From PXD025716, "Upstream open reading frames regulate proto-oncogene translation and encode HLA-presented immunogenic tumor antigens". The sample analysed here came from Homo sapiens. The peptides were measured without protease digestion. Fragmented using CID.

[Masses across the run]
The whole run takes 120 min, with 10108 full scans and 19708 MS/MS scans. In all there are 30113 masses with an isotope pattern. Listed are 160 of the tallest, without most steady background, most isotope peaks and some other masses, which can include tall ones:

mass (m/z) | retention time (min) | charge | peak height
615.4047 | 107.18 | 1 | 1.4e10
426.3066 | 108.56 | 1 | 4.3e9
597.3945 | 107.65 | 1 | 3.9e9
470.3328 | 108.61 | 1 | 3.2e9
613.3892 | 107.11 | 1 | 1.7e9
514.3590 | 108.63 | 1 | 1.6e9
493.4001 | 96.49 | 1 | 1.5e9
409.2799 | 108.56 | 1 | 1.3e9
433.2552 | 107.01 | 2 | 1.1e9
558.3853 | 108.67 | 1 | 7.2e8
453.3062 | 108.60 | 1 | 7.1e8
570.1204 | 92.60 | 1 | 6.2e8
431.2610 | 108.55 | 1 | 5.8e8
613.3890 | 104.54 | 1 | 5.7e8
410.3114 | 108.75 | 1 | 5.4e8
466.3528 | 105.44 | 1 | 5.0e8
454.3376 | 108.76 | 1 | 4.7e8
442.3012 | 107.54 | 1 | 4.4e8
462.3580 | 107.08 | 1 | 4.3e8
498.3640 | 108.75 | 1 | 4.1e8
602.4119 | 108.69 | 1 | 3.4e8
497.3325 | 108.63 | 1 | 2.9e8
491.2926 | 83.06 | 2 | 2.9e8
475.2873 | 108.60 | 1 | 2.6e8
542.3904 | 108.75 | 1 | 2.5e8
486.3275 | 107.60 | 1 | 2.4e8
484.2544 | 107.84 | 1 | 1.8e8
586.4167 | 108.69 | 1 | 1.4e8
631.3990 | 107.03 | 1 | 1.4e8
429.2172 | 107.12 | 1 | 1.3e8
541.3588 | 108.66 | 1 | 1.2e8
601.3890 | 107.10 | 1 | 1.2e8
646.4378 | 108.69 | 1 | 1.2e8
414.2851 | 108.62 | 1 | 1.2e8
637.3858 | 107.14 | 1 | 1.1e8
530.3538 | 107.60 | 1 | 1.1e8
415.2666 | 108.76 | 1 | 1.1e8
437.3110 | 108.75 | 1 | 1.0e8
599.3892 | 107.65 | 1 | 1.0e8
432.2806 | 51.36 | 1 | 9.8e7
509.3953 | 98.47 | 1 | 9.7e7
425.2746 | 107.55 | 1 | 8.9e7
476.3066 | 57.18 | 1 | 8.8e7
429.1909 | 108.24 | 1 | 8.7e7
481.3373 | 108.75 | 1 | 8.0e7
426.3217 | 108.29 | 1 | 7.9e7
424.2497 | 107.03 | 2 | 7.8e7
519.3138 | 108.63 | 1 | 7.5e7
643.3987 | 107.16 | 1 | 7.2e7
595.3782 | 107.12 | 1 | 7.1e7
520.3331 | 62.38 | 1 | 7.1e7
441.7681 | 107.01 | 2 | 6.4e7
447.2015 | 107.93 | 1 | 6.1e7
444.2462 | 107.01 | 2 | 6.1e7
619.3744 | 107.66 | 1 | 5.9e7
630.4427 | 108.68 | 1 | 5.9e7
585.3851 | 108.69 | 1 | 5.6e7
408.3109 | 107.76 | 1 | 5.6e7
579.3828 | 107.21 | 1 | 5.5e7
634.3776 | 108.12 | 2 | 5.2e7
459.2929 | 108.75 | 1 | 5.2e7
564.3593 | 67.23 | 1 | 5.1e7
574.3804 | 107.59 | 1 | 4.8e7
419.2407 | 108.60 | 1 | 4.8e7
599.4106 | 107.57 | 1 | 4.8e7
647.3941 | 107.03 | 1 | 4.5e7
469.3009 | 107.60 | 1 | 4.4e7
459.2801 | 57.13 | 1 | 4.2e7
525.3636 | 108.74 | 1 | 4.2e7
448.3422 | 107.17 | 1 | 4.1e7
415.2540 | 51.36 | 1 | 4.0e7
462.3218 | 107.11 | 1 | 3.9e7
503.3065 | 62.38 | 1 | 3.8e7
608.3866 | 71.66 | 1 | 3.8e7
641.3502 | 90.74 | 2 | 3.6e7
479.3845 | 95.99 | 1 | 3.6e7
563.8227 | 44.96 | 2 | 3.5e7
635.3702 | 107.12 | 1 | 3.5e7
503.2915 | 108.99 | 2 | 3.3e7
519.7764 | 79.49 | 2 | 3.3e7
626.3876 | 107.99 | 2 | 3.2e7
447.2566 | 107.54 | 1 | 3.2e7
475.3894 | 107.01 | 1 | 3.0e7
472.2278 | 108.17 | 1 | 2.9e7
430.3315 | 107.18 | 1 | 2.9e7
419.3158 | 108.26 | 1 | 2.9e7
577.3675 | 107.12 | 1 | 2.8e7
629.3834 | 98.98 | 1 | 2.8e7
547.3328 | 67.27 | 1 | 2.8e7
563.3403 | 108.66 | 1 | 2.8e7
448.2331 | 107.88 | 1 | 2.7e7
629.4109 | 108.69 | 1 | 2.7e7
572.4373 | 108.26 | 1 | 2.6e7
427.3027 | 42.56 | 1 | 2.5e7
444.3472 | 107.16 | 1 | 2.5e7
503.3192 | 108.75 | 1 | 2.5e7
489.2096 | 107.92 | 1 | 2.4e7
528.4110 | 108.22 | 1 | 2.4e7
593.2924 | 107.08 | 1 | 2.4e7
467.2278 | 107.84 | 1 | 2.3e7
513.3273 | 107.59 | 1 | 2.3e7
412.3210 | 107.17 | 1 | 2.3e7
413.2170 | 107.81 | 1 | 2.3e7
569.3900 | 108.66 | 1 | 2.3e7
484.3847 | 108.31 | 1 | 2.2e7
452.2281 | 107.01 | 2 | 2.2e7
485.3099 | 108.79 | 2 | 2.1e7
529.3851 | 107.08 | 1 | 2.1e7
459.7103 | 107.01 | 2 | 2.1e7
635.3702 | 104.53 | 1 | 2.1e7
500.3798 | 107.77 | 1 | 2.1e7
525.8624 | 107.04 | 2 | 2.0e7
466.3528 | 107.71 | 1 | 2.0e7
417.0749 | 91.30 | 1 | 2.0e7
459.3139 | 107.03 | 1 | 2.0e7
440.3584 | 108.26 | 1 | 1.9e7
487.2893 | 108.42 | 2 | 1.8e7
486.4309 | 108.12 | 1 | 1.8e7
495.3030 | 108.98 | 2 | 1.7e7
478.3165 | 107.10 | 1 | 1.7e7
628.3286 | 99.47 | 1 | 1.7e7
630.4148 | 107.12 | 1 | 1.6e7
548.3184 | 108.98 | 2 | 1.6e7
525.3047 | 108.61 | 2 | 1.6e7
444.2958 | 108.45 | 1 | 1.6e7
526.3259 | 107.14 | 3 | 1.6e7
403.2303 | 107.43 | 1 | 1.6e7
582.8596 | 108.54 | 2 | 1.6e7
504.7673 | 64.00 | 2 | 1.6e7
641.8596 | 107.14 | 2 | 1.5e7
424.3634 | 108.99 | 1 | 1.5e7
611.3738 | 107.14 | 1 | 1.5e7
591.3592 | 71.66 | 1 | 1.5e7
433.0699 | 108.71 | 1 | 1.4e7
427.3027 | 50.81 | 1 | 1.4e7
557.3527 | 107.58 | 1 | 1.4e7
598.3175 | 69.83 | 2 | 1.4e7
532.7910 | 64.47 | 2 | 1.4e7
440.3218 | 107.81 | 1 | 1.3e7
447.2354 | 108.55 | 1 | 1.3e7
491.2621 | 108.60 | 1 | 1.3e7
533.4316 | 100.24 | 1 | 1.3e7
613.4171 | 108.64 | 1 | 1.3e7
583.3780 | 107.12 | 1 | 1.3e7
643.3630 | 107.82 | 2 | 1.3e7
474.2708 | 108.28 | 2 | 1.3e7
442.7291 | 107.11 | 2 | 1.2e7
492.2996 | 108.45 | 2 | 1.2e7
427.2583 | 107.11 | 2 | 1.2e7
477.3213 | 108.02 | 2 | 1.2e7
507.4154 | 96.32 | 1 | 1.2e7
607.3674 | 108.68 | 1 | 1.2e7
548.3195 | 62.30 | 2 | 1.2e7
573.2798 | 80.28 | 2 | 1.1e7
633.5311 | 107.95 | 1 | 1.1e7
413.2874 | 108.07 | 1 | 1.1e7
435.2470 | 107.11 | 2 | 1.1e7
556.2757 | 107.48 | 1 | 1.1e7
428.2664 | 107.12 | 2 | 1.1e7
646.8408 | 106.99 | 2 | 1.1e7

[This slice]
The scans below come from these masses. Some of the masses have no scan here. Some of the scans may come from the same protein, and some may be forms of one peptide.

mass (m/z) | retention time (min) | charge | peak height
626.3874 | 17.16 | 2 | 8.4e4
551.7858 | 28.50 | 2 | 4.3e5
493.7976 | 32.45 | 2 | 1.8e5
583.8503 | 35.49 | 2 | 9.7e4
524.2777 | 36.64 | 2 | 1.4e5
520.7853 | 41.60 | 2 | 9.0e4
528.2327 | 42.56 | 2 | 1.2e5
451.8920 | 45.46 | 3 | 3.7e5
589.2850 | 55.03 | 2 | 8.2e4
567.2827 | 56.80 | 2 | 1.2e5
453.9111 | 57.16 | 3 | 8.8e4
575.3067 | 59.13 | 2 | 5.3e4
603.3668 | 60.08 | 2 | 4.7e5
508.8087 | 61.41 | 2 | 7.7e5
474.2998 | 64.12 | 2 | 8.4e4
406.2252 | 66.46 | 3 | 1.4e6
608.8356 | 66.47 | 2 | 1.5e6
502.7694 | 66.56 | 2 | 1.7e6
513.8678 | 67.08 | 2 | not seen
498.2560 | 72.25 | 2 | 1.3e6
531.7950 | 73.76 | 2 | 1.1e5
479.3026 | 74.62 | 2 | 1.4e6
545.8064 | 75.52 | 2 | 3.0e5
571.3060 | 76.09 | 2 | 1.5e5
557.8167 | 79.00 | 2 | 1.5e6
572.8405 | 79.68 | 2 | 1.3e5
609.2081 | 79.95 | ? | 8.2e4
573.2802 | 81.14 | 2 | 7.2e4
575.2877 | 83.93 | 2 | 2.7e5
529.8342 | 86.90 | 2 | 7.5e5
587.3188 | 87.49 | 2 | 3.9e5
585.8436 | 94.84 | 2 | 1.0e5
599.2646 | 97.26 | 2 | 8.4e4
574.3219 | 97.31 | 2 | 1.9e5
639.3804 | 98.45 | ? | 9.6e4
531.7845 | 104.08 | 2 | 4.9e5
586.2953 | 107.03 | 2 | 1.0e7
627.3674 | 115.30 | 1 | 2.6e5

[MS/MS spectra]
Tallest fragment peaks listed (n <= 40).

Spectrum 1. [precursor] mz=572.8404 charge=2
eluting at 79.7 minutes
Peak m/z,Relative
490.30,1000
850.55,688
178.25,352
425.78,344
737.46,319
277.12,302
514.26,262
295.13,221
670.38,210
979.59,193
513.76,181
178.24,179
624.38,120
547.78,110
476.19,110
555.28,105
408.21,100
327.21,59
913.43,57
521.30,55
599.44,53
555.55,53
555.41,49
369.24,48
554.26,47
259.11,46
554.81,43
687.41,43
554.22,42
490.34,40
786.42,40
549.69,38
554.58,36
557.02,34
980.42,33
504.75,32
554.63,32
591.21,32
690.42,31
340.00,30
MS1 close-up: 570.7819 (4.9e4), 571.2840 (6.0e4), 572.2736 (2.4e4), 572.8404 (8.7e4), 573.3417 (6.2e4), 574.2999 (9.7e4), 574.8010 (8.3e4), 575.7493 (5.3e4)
Matched peaks:
- y2 +EF, 295.13
- y3 +I, 408.21
- y4 +L, 521.30
- b3 +RVA, 327.21
- b6 +PSI, 624.38
- b7 +L, 737.46
- b7²⁺, 369.24
- b8 +I, 850.55
- b8²⁺, 425.78
- b9 +E, 979.59
- b9²⁺, 490.30
- y2-H2O, 277.12
Match: RVAPSILIEF [99%]

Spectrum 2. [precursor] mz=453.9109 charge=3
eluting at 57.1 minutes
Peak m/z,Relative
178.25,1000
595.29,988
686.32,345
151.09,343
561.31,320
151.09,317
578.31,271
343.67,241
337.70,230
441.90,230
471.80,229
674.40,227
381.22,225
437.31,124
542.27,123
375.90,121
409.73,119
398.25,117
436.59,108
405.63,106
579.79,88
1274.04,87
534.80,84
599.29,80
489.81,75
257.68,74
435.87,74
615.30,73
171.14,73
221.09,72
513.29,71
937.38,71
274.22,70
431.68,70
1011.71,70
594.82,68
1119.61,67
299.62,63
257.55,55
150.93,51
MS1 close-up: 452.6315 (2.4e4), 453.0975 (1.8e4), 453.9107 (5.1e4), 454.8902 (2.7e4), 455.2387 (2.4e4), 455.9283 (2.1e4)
Matched peaks:
- y4, 542.27
- y5 +G, 599.29
- y6 +S, 686.32
- y6²⁺, 343.67
- b3 +RQI, 398.25
- b4 +Y, 561.31
- b5 +L, 674.40
- b5²⁺, 337.70
- b6²⁺ +S, 381.22
- b7²⁺ +G, 409.73
- b9²⁺ +LH, 534.80
Match: RQIYLSGLHSW [99%]

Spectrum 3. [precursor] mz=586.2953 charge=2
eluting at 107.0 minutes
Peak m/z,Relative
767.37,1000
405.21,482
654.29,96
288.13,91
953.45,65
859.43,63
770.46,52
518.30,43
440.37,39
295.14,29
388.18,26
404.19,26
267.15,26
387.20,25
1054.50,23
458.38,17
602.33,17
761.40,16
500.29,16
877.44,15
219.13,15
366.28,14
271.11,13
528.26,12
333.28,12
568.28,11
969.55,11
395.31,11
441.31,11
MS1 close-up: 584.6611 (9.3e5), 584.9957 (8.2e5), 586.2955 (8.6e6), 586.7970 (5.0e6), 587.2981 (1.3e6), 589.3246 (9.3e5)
Matched peaks:
- y2 +TV, 219.13
- y3 +W, 405.21
- y4 +I, 518.30
- y7 +PDF, 877.44
- b2 +FF, 295.14
- b5 +PDF, 654.29
- b6 +I, 767.37
- b7 +W, 953.45
- b8 +T, 1054.50
- y3-H2O, 387.20
- y4-H2O, 500.29
- y7-H2O, 859.43
- a2, 267.15
- internal WT, 288.13
Match: FFPDFIWTV [55%]; alternatively FFPDFLWTV [40%]
Leucine and isoleucine cannot be told apart here.

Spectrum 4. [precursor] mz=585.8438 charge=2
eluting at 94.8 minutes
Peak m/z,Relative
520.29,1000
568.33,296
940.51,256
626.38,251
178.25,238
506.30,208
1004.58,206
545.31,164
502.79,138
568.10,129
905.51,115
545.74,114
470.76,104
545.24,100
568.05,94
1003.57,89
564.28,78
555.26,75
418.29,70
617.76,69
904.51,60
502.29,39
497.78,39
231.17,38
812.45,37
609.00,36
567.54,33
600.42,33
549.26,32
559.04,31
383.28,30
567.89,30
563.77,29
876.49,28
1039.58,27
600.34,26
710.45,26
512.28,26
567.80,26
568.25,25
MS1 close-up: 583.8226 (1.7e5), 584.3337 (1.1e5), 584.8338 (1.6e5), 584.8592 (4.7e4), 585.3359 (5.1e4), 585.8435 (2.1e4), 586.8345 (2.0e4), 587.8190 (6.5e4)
Matched peaks:
- y2 +VL, 231.17
- y4 +WQ, 545.31
- b3 +RLL, 383.28
- b5 +GW, 626.38
- b6 +W, 812.45
- b7 +Q, 940.51
- b7²⁺, 470.76
- b8 +V, 1039.58
- b8²⁺, 520.29
Match: RLLGWWQVL [99%]

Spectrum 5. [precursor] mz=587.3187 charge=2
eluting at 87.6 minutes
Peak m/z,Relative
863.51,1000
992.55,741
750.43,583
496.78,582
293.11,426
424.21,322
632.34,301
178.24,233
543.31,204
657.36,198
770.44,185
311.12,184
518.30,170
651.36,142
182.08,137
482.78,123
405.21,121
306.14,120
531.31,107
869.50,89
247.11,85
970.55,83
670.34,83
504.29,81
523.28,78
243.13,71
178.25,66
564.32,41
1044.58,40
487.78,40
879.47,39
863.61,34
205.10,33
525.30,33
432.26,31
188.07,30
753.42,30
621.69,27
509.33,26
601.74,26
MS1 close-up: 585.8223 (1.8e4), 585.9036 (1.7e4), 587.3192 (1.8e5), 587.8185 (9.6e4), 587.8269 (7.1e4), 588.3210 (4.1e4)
Matched peaks:
- y1 +Y, 182.08
- y2 +E, 311.12
- y3 +I, 424.21
- y4 +V, 523.28
- y5 +F, 670.34
- b4, 504.29
- b5 +F, 651.36
- b6 +V, 750.43
- b7 +I, 863.51
- b7²⁺, 432.26
- b8 +E, 992.55
- b8²⁺, 496.78
- y2-H2O, 293.11
- b8-H2O²⁺, 487.78
- internal IE, 243.13
Match: SRLFFVIEY [99%]

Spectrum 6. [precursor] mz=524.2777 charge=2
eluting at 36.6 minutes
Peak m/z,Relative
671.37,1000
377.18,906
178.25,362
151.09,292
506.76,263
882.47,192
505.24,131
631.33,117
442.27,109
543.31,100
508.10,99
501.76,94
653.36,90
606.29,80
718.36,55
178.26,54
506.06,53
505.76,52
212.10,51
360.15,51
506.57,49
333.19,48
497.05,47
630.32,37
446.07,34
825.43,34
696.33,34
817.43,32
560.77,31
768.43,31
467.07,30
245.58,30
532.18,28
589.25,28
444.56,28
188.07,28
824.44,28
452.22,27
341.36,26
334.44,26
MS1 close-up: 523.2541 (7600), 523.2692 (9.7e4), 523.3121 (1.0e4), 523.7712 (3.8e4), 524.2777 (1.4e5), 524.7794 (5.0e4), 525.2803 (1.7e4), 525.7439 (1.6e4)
Matched peaks:
- y3 +PNF, 377.18
- y4 +Q, 505.24
- y5 +T, 606.29
- b4, 442.27
- b5 +T, 543.31
- b6 +Q, 671.37
- b7 +P, 768.43
- b8 +N, 882.47
- y3-NH3, 360.15
- y5-NH3, 589.25
- b6-H2O, 653.36
- internal PN, 212.10
Match: KAIETQPNF [99%]

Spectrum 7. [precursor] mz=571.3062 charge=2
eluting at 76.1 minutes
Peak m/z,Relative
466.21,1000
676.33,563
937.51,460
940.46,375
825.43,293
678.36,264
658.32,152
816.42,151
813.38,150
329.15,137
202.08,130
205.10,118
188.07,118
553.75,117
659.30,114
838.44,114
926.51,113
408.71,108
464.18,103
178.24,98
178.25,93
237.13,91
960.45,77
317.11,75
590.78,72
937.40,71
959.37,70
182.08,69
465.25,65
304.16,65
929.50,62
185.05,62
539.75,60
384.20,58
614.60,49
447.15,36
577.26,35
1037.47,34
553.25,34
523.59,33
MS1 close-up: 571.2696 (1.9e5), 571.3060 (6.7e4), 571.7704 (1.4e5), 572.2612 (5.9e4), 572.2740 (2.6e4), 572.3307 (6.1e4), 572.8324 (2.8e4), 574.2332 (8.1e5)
Matched peaks:
- y1 +W, 205.10
- y2 +V, 304.16
- y7, 926.51
- b7, 838.44
- b8 +V, 937.51
Match: SQFKYALVW [50%]
Likely co-fragmented peptide: NSDFLVHFY [z=2] - y1 182.08, b2 202.08, b3 317.11, y2 329.15, b4 464.18, y3 466.21, b5 577.26, b6 676.33, y5 678.36, b7 813.38, y6 825.43, y7 940.46, b8 960.45

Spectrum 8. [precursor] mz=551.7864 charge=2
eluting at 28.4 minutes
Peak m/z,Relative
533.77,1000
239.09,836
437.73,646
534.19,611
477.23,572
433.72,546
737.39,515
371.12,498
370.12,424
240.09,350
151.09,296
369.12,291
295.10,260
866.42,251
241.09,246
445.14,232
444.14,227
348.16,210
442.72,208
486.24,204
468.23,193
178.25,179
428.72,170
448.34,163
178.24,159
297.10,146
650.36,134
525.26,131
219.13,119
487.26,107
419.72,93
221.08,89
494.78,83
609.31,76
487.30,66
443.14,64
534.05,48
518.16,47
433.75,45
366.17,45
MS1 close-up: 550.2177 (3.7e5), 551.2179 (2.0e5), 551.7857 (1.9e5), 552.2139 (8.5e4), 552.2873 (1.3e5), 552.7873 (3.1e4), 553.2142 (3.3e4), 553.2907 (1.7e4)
Matched peaks:
- y2 +SL, 219.13
- y5 +RFQ, 650.36
- y6 +S, 737.39
- y7²⁺ +H, 437.73
- y8²⁺ +V, 487.26
- b3 +EVH, 366.17
- b5 +SR, 609.31
- b7²⁺ +FQ, 442.72
- b8²⁺ +S, 486.24
- y4-NH3, 477.23
- y7-H2O²⁺, 428.72
- b3-H2O, 348.16
- b7-H2O, 866.42
- b7-H2O²⁺, 433.72
Match: EVHSRFQSL [99%]

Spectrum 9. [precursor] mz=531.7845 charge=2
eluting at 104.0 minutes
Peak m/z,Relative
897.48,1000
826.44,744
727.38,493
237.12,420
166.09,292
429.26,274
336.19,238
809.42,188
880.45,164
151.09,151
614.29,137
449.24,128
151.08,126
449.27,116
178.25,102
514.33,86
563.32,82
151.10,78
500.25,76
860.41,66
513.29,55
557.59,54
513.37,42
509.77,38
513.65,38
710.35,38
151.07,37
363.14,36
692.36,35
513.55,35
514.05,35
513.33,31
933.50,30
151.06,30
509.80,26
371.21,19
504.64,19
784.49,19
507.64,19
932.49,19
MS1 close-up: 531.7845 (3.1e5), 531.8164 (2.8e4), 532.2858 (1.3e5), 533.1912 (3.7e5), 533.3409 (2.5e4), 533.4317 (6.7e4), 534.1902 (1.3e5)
Matched peaks:
- y1 +F, 166.09
- y2 +A, 237.12
- y3 +V, 336.19
- y4 +I, 449.27
- y5 +N, 563.32
- y6 +E, 692.36
- b3 +ALW, 371.21
- b4 +E, 500.25
- b5 +N, 614.29
- b6 +I, 727.38
- b7 +V, 826.44
- b8 +A, 897.48
- b6-NH3, 710.35
- b7-NH3, 809.42
- b8-NH3, 880.45
Match: ALWENIVAF [99%]

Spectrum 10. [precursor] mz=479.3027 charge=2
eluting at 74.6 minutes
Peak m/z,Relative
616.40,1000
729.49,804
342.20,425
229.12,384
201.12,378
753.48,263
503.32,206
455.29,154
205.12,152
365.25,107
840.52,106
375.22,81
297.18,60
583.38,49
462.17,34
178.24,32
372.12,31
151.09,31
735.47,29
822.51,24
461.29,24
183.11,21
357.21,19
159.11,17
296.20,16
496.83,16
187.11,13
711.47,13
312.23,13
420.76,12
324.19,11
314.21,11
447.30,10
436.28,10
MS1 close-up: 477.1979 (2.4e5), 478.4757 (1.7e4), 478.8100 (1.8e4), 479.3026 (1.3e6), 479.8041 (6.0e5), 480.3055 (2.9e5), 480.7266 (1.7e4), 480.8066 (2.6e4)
Matched peaks:
- y2 +SV, 205.12
- y4 +GI, 375.22
- y5 +K, 503.32
- y6 +I, 616.40
- y7 +I, 729.49
- y7²⁺, 365.25
- b2 +DL, 229.12
- b3 +I, 342.20
- b4 +I, 455.29
- b5 +K, 583.38
- b7 +GI, 753.48
- b8 +S, 840.52
- b8²⁺, 420.76
- y2-H2O, 187.11
- y4-H2O, 357.21
- y7-H2O, 711.47
- b3-H2O, 324.19
- b7-H2O, 735.47
- b8-H2O, 822.51
- a2, 201.12
- a3, 314.21
Match: DLIIKGISV [99%]

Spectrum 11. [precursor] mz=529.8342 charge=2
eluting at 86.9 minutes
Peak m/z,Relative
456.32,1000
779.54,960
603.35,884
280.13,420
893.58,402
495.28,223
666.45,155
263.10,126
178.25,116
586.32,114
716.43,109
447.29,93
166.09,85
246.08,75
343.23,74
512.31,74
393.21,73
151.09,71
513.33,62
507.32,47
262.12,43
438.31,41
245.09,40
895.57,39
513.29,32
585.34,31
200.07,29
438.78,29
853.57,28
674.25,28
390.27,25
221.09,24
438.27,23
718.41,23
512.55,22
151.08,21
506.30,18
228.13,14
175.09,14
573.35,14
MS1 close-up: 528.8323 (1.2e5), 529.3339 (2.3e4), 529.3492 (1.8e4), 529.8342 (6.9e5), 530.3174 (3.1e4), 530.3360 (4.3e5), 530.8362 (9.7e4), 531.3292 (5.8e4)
Matched peaks:
- y1 +F, 166.09
- y2 +N, 280.13
- y3 +I, 393.21
- y4 +L, 506.30
- y5 +P, 603.35
- y6 +L, 716.43
- b3 +KTI, 343.23
- b4 +L, 456.32
- b6 +PL, 666.45
- b7 +I, 779.54
- b7²⁺, 390.27
- b8 +N, 893.58
- b8²⁺, 447.29
- y2-H2O, 262.12
- y2-NH3, 263.10
- y5-NH3, 586.32
- b4-H2O, 438.31
- b8-NH3²⁺, 438.78
- internal IN, 228.13
- internal PLIN, 438.27
Match: KTILPLINF [99%]

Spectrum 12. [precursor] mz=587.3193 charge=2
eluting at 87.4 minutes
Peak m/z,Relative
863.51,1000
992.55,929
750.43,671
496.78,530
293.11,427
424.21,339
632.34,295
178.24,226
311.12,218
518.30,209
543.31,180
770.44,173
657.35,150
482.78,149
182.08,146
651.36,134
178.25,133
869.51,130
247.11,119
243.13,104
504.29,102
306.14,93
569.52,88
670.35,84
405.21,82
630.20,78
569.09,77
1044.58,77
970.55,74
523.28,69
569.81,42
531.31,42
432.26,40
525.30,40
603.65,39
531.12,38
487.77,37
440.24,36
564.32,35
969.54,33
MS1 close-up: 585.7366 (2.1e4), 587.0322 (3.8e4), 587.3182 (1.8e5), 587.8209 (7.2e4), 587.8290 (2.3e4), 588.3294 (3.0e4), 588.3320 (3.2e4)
Same precursor as scan 5 and at about the same time. Shared peaks include that scan's b7²⁺, b8, b8²⁺, y1, y2, y3, y4 and y5.
Matched peaks:
- y1 +Y, 182.08
- y2 +E, 311.12
- y3 +I, 424.21
- y4 +V, 523.28
- y5 +F, 670.35
- b4, 504.29
- b5 +F, 651.36
- b6 +V, 750.43
- b7 +I, 863.51
- b7²⁺, 432.26
- b8 +E, 992.55
- b8²⁺, 496.78
- y2-H2O, 293.11
- b8-H2O²⁺, 487.77
- internal IE, 243.13
Match: SRLFFVIEY [99%]

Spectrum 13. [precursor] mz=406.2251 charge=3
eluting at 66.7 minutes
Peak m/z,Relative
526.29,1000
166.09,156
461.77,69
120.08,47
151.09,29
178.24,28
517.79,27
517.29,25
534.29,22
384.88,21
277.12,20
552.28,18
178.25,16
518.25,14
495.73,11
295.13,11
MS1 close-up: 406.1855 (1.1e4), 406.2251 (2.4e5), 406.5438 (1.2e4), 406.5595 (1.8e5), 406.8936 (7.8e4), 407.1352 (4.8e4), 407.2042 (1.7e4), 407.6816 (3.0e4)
Matched peaks:
- y1 +F, 166.09
- y2 +E, 295.13
- b4, 534.29
- b7²⁺ +KFL, 461.77
- b8²⁺ +E, 526.29
- y2-H2O, 277.12
- b8-H2O²⁺, 517.29
- imm F, 120.08
- b8-H2O²⁺ iso1, 517.79
Match: KLYEKFLEF [90%]

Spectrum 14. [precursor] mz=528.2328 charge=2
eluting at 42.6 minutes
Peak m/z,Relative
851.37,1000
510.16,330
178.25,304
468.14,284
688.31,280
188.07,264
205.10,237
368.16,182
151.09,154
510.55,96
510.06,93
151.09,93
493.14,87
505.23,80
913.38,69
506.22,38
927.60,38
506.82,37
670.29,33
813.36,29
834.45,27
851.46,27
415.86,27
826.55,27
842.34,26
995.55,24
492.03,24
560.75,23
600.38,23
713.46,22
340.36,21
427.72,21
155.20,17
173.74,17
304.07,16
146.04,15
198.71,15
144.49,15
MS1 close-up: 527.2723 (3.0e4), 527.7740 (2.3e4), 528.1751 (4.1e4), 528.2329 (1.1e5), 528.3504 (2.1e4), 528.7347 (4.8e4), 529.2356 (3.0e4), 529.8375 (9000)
Matched peaks:
- y1 +W, 205.10
- y2 +Y, 368.16
- y6, 842.34
- y7 +A, 913.38
- b7, 688.31
- b8 +Y, 851.37
- b7-H2O, 670.29
Match: AAASHSYYW [99%]

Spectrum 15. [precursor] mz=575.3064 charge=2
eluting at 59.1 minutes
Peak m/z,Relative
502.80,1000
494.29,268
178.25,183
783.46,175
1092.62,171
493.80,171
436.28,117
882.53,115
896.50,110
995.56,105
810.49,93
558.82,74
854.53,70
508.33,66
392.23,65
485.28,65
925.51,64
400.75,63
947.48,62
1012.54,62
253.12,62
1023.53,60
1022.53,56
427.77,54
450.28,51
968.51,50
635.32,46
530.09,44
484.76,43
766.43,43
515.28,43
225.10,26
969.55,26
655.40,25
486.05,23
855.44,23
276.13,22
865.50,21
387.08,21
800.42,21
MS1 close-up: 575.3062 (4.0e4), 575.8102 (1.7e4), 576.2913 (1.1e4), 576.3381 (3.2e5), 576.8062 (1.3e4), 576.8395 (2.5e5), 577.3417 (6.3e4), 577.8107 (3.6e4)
Matched peaks:
- y6, 810.49
- y7 +D, 925.51
- y8 +S, 1012.54
- b2 +HS, 225.10
- b7, 855.44
- b8 +L, 968.51
- b8²⁺, 484.76
Match: HSDFIVRLY [90%]

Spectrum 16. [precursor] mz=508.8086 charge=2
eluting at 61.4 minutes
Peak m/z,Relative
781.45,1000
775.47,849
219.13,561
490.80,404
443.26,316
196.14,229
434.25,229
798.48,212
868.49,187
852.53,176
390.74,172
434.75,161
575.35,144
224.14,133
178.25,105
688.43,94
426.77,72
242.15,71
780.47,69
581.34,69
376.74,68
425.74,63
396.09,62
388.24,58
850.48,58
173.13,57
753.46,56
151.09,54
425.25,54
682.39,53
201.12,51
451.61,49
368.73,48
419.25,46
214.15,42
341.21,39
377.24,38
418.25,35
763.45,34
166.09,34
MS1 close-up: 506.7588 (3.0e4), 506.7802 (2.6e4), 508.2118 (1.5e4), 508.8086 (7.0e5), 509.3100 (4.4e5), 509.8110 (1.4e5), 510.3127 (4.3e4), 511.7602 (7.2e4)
Matched peaks:
- y2 +SL, 219.13
- y4 +TV, 419.25
- y5 +R, 575.35
- y6 +L, 688.43
- y7 +S, 775.47
- y7²⁺, 388.24
- b2 +QL, 242.15
- b7, 798.48
- b8²⁺ +S, 443.26
- y2-H2O, 201.12
- b2-H2O, 224.14
- b5-NH3, 581.34
- b6-NH3, 682.39
- b6-H2O²⁺, 341.21
- b7-H2O, 780.47
- b7-NH3, 781.45
- b7-H2O²⁺, 390.74
- b8-NH3, 868.49
- b8-H2O²⁺, 434.25
- b8-NH3²⁺, 434.75
- a2, 214.15
Match: QLSLRTVSL [99%]

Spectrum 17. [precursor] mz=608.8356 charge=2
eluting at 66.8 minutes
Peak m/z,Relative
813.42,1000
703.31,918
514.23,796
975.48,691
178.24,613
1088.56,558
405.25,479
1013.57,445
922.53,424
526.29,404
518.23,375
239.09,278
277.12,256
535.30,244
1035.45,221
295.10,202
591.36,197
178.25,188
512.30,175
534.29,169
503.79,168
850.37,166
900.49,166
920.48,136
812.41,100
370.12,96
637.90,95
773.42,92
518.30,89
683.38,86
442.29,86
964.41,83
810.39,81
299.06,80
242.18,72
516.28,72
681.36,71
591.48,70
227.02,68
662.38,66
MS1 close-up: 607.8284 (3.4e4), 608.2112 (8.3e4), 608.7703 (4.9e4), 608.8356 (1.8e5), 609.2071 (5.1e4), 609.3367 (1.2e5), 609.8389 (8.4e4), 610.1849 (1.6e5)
Matched peaks:
- y5, 683.38
- y6 +E, 812.41
- y7 +Y, 975.48
- y8 +L, 1088.56
- b2 +KL, 242.18
- b3 +Y, 405.25
- b4 +E, 534.29
- b5 +K, 662.38
- b7 +FL, 922.53
- b8²⁺ +E, 526.29
- y2-H2O, 277.12
- b4-H2O, 516.28
- internal EKFL, 518.30
Match: KLYEKFLEF [99%]

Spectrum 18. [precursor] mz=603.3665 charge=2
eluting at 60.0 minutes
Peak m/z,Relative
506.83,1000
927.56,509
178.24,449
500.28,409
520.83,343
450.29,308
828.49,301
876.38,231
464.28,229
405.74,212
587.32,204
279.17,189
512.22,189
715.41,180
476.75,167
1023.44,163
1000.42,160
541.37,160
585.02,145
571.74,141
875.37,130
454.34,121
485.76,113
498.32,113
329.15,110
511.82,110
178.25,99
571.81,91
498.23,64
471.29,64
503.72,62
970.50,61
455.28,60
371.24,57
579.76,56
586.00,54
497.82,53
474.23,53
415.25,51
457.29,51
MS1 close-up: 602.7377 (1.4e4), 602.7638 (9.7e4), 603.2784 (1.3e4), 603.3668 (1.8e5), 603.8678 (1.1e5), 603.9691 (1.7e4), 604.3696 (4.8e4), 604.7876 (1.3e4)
Matched peaks:
- y2 +LF, 279.17
- b3 +RTL, 371.24
- b4 +E, 500.28
- b5 +S, 587.32
- b6 +K, 715.41
- b7 +L, 828.49
- b8 +V, 927.56
- b8²⁺, 464.28
- b9²⁺ +L, 520.83
- b7-H2O²⁺, 405.74
- b8-H2O²⁺, 455.28
- b9-H2O²⁺, 511.82
- internal KLVL, 454.34
Match: RTLESKLVLF [99%]

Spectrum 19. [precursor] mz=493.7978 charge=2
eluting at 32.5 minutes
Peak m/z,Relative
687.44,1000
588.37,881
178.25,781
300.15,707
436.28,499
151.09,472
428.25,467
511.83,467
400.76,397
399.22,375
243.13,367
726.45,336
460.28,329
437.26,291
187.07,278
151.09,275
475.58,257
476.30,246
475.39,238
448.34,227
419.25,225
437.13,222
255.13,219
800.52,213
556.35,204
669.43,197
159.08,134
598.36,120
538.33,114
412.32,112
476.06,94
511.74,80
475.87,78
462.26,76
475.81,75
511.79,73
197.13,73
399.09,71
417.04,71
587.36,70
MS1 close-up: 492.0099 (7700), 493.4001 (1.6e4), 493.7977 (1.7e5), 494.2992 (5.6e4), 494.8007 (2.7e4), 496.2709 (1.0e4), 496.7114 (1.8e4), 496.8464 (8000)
Matched peaks:
- y4, 460.28
- y5 +K, 588.37
- y6 +V, 687.44
- y7 +L, 800.52
- y7²⁺, 400.76
- y8²⁺ +A, 436.28
- b2 +DA, 187.07
- b3 +L, 300.15
- b4 +V, 399.22
- b6 +KA, 598.36
- b7 +K, 726.45
- b8²⁺ +E, 428.25
- y2-H2O, 243.13
- y6-H2O, 669.43
- b8-H2O²⁺, 419.25
- a2, 159.08
Match: DALVKAKEL [99%]

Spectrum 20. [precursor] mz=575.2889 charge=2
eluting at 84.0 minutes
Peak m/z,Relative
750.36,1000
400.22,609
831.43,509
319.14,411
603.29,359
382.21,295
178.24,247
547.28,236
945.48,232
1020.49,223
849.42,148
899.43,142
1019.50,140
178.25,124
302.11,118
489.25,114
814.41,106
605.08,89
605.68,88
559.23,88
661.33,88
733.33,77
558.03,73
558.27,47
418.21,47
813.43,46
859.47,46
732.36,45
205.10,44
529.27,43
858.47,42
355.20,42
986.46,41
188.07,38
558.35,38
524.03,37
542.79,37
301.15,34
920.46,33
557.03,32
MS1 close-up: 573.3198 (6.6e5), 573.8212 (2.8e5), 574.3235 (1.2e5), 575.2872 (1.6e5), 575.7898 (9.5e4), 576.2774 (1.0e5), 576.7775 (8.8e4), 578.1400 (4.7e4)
Matched peaks:
- y1 +W, 205.10
- y2 +N, 319.14
- y3 +V, 418.21
- y4 +A, 489.25
- y5 +N, 603.29
- y6 +F, 750.36
- y7 +V, 849.42
- y8 +A, 920.46
- b4, 301.15
- b5 +V, 400.22
- b6 +F, 547.28
- b7 +N, 661.33
- b8 +A, 732.36
- b9 +V, 831.43
- b10 +N, 945.48
- y2-NH3, 302.11
- y6-NH3, 733.33
- b5-H2O, 382.21
- b6-H2O, 529.27
- b9-H2O, 813.43
- b9-NH3, 814.41
Match: GTAAVFNAVNW [99%]

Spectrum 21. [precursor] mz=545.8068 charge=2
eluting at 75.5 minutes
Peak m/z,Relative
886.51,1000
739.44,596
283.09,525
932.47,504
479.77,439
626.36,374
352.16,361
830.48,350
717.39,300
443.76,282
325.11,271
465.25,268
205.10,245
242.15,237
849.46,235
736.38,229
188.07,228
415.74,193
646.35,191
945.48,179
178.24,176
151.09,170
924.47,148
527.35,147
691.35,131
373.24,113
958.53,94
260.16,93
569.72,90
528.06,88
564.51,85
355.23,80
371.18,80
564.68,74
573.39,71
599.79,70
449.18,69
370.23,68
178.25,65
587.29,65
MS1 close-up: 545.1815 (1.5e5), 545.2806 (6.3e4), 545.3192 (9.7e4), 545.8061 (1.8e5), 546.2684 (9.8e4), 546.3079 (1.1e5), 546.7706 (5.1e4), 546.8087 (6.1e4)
Matched peaks:
- y1 +W, 205.10
- y2 +F, 352.16
- y3 +L, 465.25
- b6, 626.36
- b7 +L, 739.44
- b7²⁺, 370.23
- b8 +F, 886.51
- b8²⁺, 443.76
Match: RTTPAVLFW [90%]
Likely co-fragmented peptide: KQFELALQL [z=2] - y2 260.16, y3 373.24, b5 646.35, b6 717.39, b7 830.48, b8 958.53

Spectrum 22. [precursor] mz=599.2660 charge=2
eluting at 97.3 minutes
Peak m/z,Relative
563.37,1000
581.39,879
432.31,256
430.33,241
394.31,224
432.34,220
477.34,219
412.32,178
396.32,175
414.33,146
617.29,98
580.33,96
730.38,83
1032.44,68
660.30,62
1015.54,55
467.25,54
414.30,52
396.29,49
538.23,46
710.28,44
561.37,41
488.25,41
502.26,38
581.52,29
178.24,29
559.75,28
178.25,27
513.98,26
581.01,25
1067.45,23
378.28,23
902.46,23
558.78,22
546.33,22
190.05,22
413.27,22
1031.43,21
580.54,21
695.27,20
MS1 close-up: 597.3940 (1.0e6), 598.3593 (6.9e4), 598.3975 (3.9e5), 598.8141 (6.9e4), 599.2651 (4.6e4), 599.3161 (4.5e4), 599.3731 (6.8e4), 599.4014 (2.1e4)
Matched peaks:
- y4, 538.23
- y6 +GD, 710.28
- b4, 488.25
- b6 +GD, 660.30
- b9 +GWE, 1032.44
Match: ISWTGDGWEF [90%]
Likely co-fragmented peptide: FSDPGLLTALY [z=2] - y4 467.25, y5 580.33, b6 617.29, b7 730.38, b9 902.46, b10 1015.54

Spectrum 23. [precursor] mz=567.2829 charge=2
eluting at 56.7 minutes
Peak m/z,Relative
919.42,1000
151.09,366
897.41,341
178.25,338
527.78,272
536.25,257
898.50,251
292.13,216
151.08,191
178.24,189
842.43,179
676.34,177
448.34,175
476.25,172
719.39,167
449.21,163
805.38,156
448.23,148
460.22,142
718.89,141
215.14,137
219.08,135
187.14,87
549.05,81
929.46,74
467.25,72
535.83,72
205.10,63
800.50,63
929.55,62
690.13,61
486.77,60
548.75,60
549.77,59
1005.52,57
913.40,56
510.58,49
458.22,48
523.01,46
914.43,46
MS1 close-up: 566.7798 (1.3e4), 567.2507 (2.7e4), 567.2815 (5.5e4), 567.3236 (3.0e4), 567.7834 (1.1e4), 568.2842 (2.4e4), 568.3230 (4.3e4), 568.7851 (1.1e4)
Matched peaks:
- y1 +W, 205.10
- y2 +S, 292.13
- y3 +R, 448.23
- y5 +DL, 676.34
- y6 +E, 805.38
- y7 +N, 919.42
- y7²⁺, 460.22
- b2 +TL, 215.14
- b4 +NE, 458.22
- b7 +DLR, 842.43
- b8 +S, 929.46
- a2, 187.14
Match: TLNEDLRSW [99%]

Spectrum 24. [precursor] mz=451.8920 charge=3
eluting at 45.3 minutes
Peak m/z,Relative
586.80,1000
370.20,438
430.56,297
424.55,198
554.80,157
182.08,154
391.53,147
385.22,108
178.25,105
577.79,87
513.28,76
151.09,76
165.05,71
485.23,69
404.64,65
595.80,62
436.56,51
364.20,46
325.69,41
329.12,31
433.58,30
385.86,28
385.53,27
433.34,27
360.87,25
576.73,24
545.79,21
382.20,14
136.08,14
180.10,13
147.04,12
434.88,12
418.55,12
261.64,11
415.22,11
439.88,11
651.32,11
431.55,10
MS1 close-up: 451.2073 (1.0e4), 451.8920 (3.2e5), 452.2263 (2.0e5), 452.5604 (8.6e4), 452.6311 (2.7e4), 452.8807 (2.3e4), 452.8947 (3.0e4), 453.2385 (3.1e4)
Matched peaks:
- y1 +Y, 182.08
- y2 +M[+15.9949], 329.12
- y7²⁺, 485.23
- b3 +RLD, 385.22
- b4²⁺ +H, 261.64
- b5²⁺ +K, 325.69
- b8²⁺ +FDL, 513.28
- b9²⁺ +M[+15.9949], 586.80
- b9-H2O²⁺, 577.79
- p-CH4SO³⁺, 430.56
- imm Y, 136.08
Match: RLDHKFDLM[+15.9949]Y [99%]

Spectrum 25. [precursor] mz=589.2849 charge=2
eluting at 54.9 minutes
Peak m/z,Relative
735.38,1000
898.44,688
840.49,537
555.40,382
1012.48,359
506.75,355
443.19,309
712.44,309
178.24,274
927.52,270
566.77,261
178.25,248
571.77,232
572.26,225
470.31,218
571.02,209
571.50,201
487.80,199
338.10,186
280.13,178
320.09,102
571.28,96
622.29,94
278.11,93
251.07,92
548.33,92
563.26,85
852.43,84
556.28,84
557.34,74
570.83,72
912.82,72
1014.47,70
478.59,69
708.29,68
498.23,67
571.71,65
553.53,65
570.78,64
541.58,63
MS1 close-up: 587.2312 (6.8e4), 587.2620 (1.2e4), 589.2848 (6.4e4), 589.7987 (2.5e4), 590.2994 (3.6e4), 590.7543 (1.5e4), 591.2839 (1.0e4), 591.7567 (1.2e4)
Matched peaks:
- y2 +NF, 280.13
- y3 +Y, 443.19
- y4 +I, 556.28
- b5, 622.29
- b6 +I, 735.38
- b7 +Y, 898.44
- b8 +N, 1012.48
- b8²⁺, 506.75
- b8-NH3²⁺, 498.23
Match: RTSNYIYNF [99%]

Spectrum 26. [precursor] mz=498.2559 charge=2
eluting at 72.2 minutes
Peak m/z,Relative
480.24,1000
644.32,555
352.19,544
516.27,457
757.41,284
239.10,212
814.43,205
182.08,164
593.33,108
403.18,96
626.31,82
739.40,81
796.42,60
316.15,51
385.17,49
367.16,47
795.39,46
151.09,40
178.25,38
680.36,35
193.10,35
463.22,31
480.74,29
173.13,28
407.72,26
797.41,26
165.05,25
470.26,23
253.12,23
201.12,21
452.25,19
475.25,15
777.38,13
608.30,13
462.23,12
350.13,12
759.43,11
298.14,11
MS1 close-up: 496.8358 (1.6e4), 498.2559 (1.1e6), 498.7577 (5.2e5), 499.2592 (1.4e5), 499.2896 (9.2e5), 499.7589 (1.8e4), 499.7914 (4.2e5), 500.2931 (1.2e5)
Matched peaks:
- y1 +Y, 182.08
- y2 +G, 239.10
- y3 +L, 352.19
- y4 +Q, 480.24
- y5 +L, 593.33
- y6 +S, 680.36
- y7 +D, 795.39
- b2 +SI, 201.12
- b3 +D, 316.15
- b4 +S, 403.18
- b5 +L, 516.27
- b6 +Q, 644.32
- b7 +L, 757.41
- b8 +G, 814.43
- y4-H2O, 462.23
- y4-NH3, 463.22
- y7-H2O, 777.38
- b3-H2O, 298.14
- b4-H2O, 385.17
- b6-H2O, 626.31
- b7-H2O, 739.40
- b8-H2O, 796.42
- b8-NH3, 797.41
- a2, 173.13
Match: SIDSLQLGY [99%]

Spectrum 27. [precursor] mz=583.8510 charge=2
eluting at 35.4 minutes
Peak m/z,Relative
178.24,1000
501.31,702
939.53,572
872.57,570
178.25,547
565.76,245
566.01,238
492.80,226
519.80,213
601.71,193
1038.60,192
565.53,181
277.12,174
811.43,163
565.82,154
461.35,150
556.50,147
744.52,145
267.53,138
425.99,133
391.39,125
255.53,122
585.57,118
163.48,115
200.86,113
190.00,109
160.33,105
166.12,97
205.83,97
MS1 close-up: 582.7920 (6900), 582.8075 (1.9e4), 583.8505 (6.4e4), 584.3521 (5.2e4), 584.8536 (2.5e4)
Matched peaks:
- y6, 811.43
- y7 +K, 939.53
- y8 +V, 1038.60
- y8²⁺, 519.80
- b6, 744.52
- b7 +Q, 872.57
- b8²⁺ +E, 501.31
- y2-H2O, 277.12
- b8-NH3²⁺, 492.80
Match: KVKKFLQEF [99%]

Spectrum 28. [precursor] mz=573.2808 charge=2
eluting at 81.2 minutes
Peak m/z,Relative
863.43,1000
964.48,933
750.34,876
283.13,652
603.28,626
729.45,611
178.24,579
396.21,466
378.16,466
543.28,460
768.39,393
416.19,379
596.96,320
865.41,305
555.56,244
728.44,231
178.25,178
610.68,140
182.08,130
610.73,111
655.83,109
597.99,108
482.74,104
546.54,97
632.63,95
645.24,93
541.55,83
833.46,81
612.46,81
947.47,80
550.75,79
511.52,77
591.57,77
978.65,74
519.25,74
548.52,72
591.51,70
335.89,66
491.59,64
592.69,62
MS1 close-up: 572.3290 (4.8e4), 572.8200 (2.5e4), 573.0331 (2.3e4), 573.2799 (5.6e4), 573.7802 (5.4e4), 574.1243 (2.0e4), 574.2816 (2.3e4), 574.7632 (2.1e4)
Matched peaks:
- y1 +Y, 182.08
- y2 +T, 283.13
- y3 +L, 396.21
- y4 +F, 543.28
- y6 +PQ, 768.39
- b3 +YVD, 378.16
- b5 +PQ, 603.28
- b6 +F, 750.34
- b7 +L, 863.43
- b8 +T, 964.48
- y7-H2O, 865.41
Match: YVDPQFLTY [99%]

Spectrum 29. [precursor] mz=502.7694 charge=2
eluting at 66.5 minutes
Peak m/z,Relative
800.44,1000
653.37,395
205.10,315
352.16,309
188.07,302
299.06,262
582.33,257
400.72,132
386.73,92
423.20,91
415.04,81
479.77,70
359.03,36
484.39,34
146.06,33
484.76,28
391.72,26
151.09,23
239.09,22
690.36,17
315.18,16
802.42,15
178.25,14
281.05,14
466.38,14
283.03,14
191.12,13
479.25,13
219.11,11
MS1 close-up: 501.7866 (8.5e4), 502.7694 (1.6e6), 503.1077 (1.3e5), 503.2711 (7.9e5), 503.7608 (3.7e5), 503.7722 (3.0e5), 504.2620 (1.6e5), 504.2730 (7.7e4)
Matched peaks:
- y1 +W, 205.10
- y2 +F, 352.16
- y3 +A, 423.20
- y6 +GPI, 690.36
- b3 +ASR, 315.18
- b6 +GPI, 582.33
- b7 +A, 653.37
- b8 +F, 800.44
- b8²⁺, 400.72
- b8-H2O²⁺, 391.72
- internal AF-CO, 191.12
- internal AF, 219.11
Match: ASRGPIAFW [99%]

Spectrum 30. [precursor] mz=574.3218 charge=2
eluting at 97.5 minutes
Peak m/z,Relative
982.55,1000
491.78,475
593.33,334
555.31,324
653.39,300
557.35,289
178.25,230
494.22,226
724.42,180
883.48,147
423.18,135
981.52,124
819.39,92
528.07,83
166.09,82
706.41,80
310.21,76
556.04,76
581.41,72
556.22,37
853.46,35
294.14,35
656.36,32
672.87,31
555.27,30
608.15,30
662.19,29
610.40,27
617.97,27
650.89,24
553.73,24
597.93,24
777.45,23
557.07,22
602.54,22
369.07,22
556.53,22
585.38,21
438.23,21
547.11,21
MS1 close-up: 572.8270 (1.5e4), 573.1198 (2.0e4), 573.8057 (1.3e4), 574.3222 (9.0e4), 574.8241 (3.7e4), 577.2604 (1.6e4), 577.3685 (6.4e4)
Matched peaks:
- y1 +F, 166.09
- y5, 593.33
- y6 +L, 706.41
- y7 +A, 777.45
- b6, 555.31
- b7 +T, 656.36
- b9 +NL, 883.48
- b10 +V, 982.55
Match: AVAEALTNLVF [99%]
Likely co-fragmented peptide: LTLPDLAEQF [z=2] - y2 294.14, y3 423.18, y4 494.22, b6 653.39, b7 724.42, y7 819.39, b8 853.46, b9 981.52

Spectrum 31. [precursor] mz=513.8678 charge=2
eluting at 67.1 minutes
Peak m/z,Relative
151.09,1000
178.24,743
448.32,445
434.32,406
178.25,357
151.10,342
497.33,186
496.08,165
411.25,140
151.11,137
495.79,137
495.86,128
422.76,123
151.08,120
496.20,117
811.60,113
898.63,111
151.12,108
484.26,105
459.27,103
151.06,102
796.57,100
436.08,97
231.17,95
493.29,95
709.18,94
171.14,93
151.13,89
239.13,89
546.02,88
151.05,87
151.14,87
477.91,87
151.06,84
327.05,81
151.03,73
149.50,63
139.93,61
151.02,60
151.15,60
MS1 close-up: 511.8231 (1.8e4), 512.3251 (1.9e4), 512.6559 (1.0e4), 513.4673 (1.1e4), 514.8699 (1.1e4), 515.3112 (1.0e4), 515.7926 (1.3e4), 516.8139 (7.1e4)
Matched peaks:
- y2 +VI, 231.17
- y7, 811.60
- y8 +S, 898.63
- b7, 796.57
- b8²⁺ +V, 448.32
Match: KSLKILLVI [70%]

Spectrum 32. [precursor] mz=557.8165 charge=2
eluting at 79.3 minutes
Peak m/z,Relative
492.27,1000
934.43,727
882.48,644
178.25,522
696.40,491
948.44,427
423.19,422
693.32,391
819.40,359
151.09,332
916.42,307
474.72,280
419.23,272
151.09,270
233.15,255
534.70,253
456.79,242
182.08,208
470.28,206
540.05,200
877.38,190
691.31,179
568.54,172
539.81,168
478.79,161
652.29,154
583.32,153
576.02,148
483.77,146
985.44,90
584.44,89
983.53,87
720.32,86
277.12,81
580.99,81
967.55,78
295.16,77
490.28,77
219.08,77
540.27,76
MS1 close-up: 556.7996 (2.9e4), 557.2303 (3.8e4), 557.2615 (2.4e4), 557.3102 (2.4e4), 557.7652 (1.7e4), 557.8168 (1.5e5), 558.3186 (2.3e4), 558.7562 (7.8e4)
Matched peaks:
- y2 +TL, 233.15
- y3 +W, 419.23
- b5, 583.32
- b6 +I, 696.40
- b7 +W, 882.48
- b8 +T, 983.53
- b8²⁺, 492.27
Match: RSLPEIWTL [99%]

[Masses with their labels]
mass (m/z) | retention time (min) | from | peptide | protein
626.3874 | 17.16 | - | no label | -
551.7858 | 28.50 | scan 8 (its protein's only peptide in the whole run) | EVHSRFQSL | SERPINB1 (rests on one peptide)
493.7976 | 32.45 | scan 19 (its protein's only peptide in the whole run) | DALVKAKEL | IQGAP2 (rests on one peptide)
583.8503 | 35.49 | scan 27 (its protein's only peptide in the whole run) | KVKKFLQEF | MCM7 (rests on one peptide)
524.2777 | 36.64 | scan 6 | KAIETQPNF | OGT
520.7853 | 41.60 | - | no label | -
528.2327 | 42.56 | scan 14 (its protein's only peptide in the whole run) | AAASHSYYW | DDX20 (rests on one peptide)
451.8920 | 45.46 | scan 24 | RLDHKFDLM[+15.9949]Y | TUBA1B (or a close relative)
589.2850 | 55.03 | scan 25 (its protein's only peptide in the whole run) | RTSNYIYNF | DPH6 (rests on one peptide)
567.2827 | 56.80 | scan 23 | TLNEDLRSW | HLA-E
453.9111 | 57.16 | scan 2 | RQIYLSGLHSW | CPT1A
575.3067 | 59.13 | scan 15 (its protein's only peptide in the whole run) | HSDFIVRLY | PRKG1 (rests on one peptide)
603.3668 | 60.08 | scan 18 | RTLESKLVLF | RABAC1
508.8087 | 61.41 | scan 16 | QLSLRTVSL | NPM1
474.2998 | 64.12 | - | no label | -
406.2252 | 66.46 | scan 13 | KLYEKFLEF | CRNKL1
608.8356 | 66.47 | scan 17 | KLYEKFLEF | CRNKL1
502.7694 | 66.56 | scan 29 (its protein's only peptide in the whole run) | ASRGPIAFW | MAGED2 (rests on one peptide)
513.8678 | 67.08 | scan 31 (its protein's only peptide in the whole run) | KSLKILLVI (uncertain) | MAP3K2, if the peptide is right (rests on one peptide)
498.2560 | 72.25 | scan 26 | SIDSLQLGY | CPT1A
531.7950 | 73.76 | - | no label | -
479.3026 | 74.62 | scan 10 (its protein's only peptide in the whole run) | DLIIKGISV | TARDBP (rests on one peptide)
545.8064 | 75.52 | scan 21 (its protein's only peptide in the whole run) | RTTPAVLFW | SFXN1 (rests on one peptide)
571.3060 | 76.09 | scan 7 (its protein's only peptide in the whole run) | SQFKYALVW (uncertain) | DRG2, if the peptide is right (rests on one peptide)
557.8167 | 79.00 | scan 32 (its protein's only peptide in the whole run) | RSLPEIWTL | ELP1 (rests on one peptide)
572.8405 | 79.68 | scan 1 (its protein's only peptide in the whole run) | RVAPSILIEF | ATP6V0A2 (rests on one peptide)
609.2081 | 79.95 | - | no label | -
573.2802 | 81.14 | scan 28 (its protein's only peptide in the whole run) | YVDPQFLTY | PJA2 (or a close relative) (rests on one peptide)
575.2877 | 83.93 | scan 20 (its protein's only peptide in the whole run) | GTAAVFNAVNW | HMGCS1 (rests on one peptide)
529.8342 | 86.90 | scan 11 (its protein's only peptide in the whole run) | KTILPLINF | PLCG2 (rests on one peptide)
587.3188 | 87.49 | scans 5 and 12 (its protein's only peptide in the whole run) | SRLFFVIEY | PRKCI (rests on one peptide)
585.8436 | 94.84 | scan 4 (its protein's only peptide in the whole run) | RLLGWWQVL | TXNDC15 (rests on one peptide)
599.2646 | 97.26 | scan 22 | ISWTGDGWEF | ETS2 (or a close relative)
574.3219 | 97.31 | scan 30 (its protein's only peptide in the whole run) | AVAEALTNLVF | PFAS (rests on one peptide)
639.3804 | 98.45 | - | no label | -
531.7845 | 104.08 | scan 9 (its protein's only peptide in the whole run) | ALWENIVAF | CAPN15 (rests on one peptide)
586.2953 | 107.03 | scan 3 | FFPDFIWTV (I or L uncertain) | GBP4 (or a close relative)
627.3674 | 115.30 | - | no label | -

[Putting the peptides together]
- Scans 2 and 26: 2 peptides of Carnitine O-palmitoyltransferase 1, liver isoform (CPT1A, P50416). These scans cover residues 29-39 and 490-498 of its 773 residues.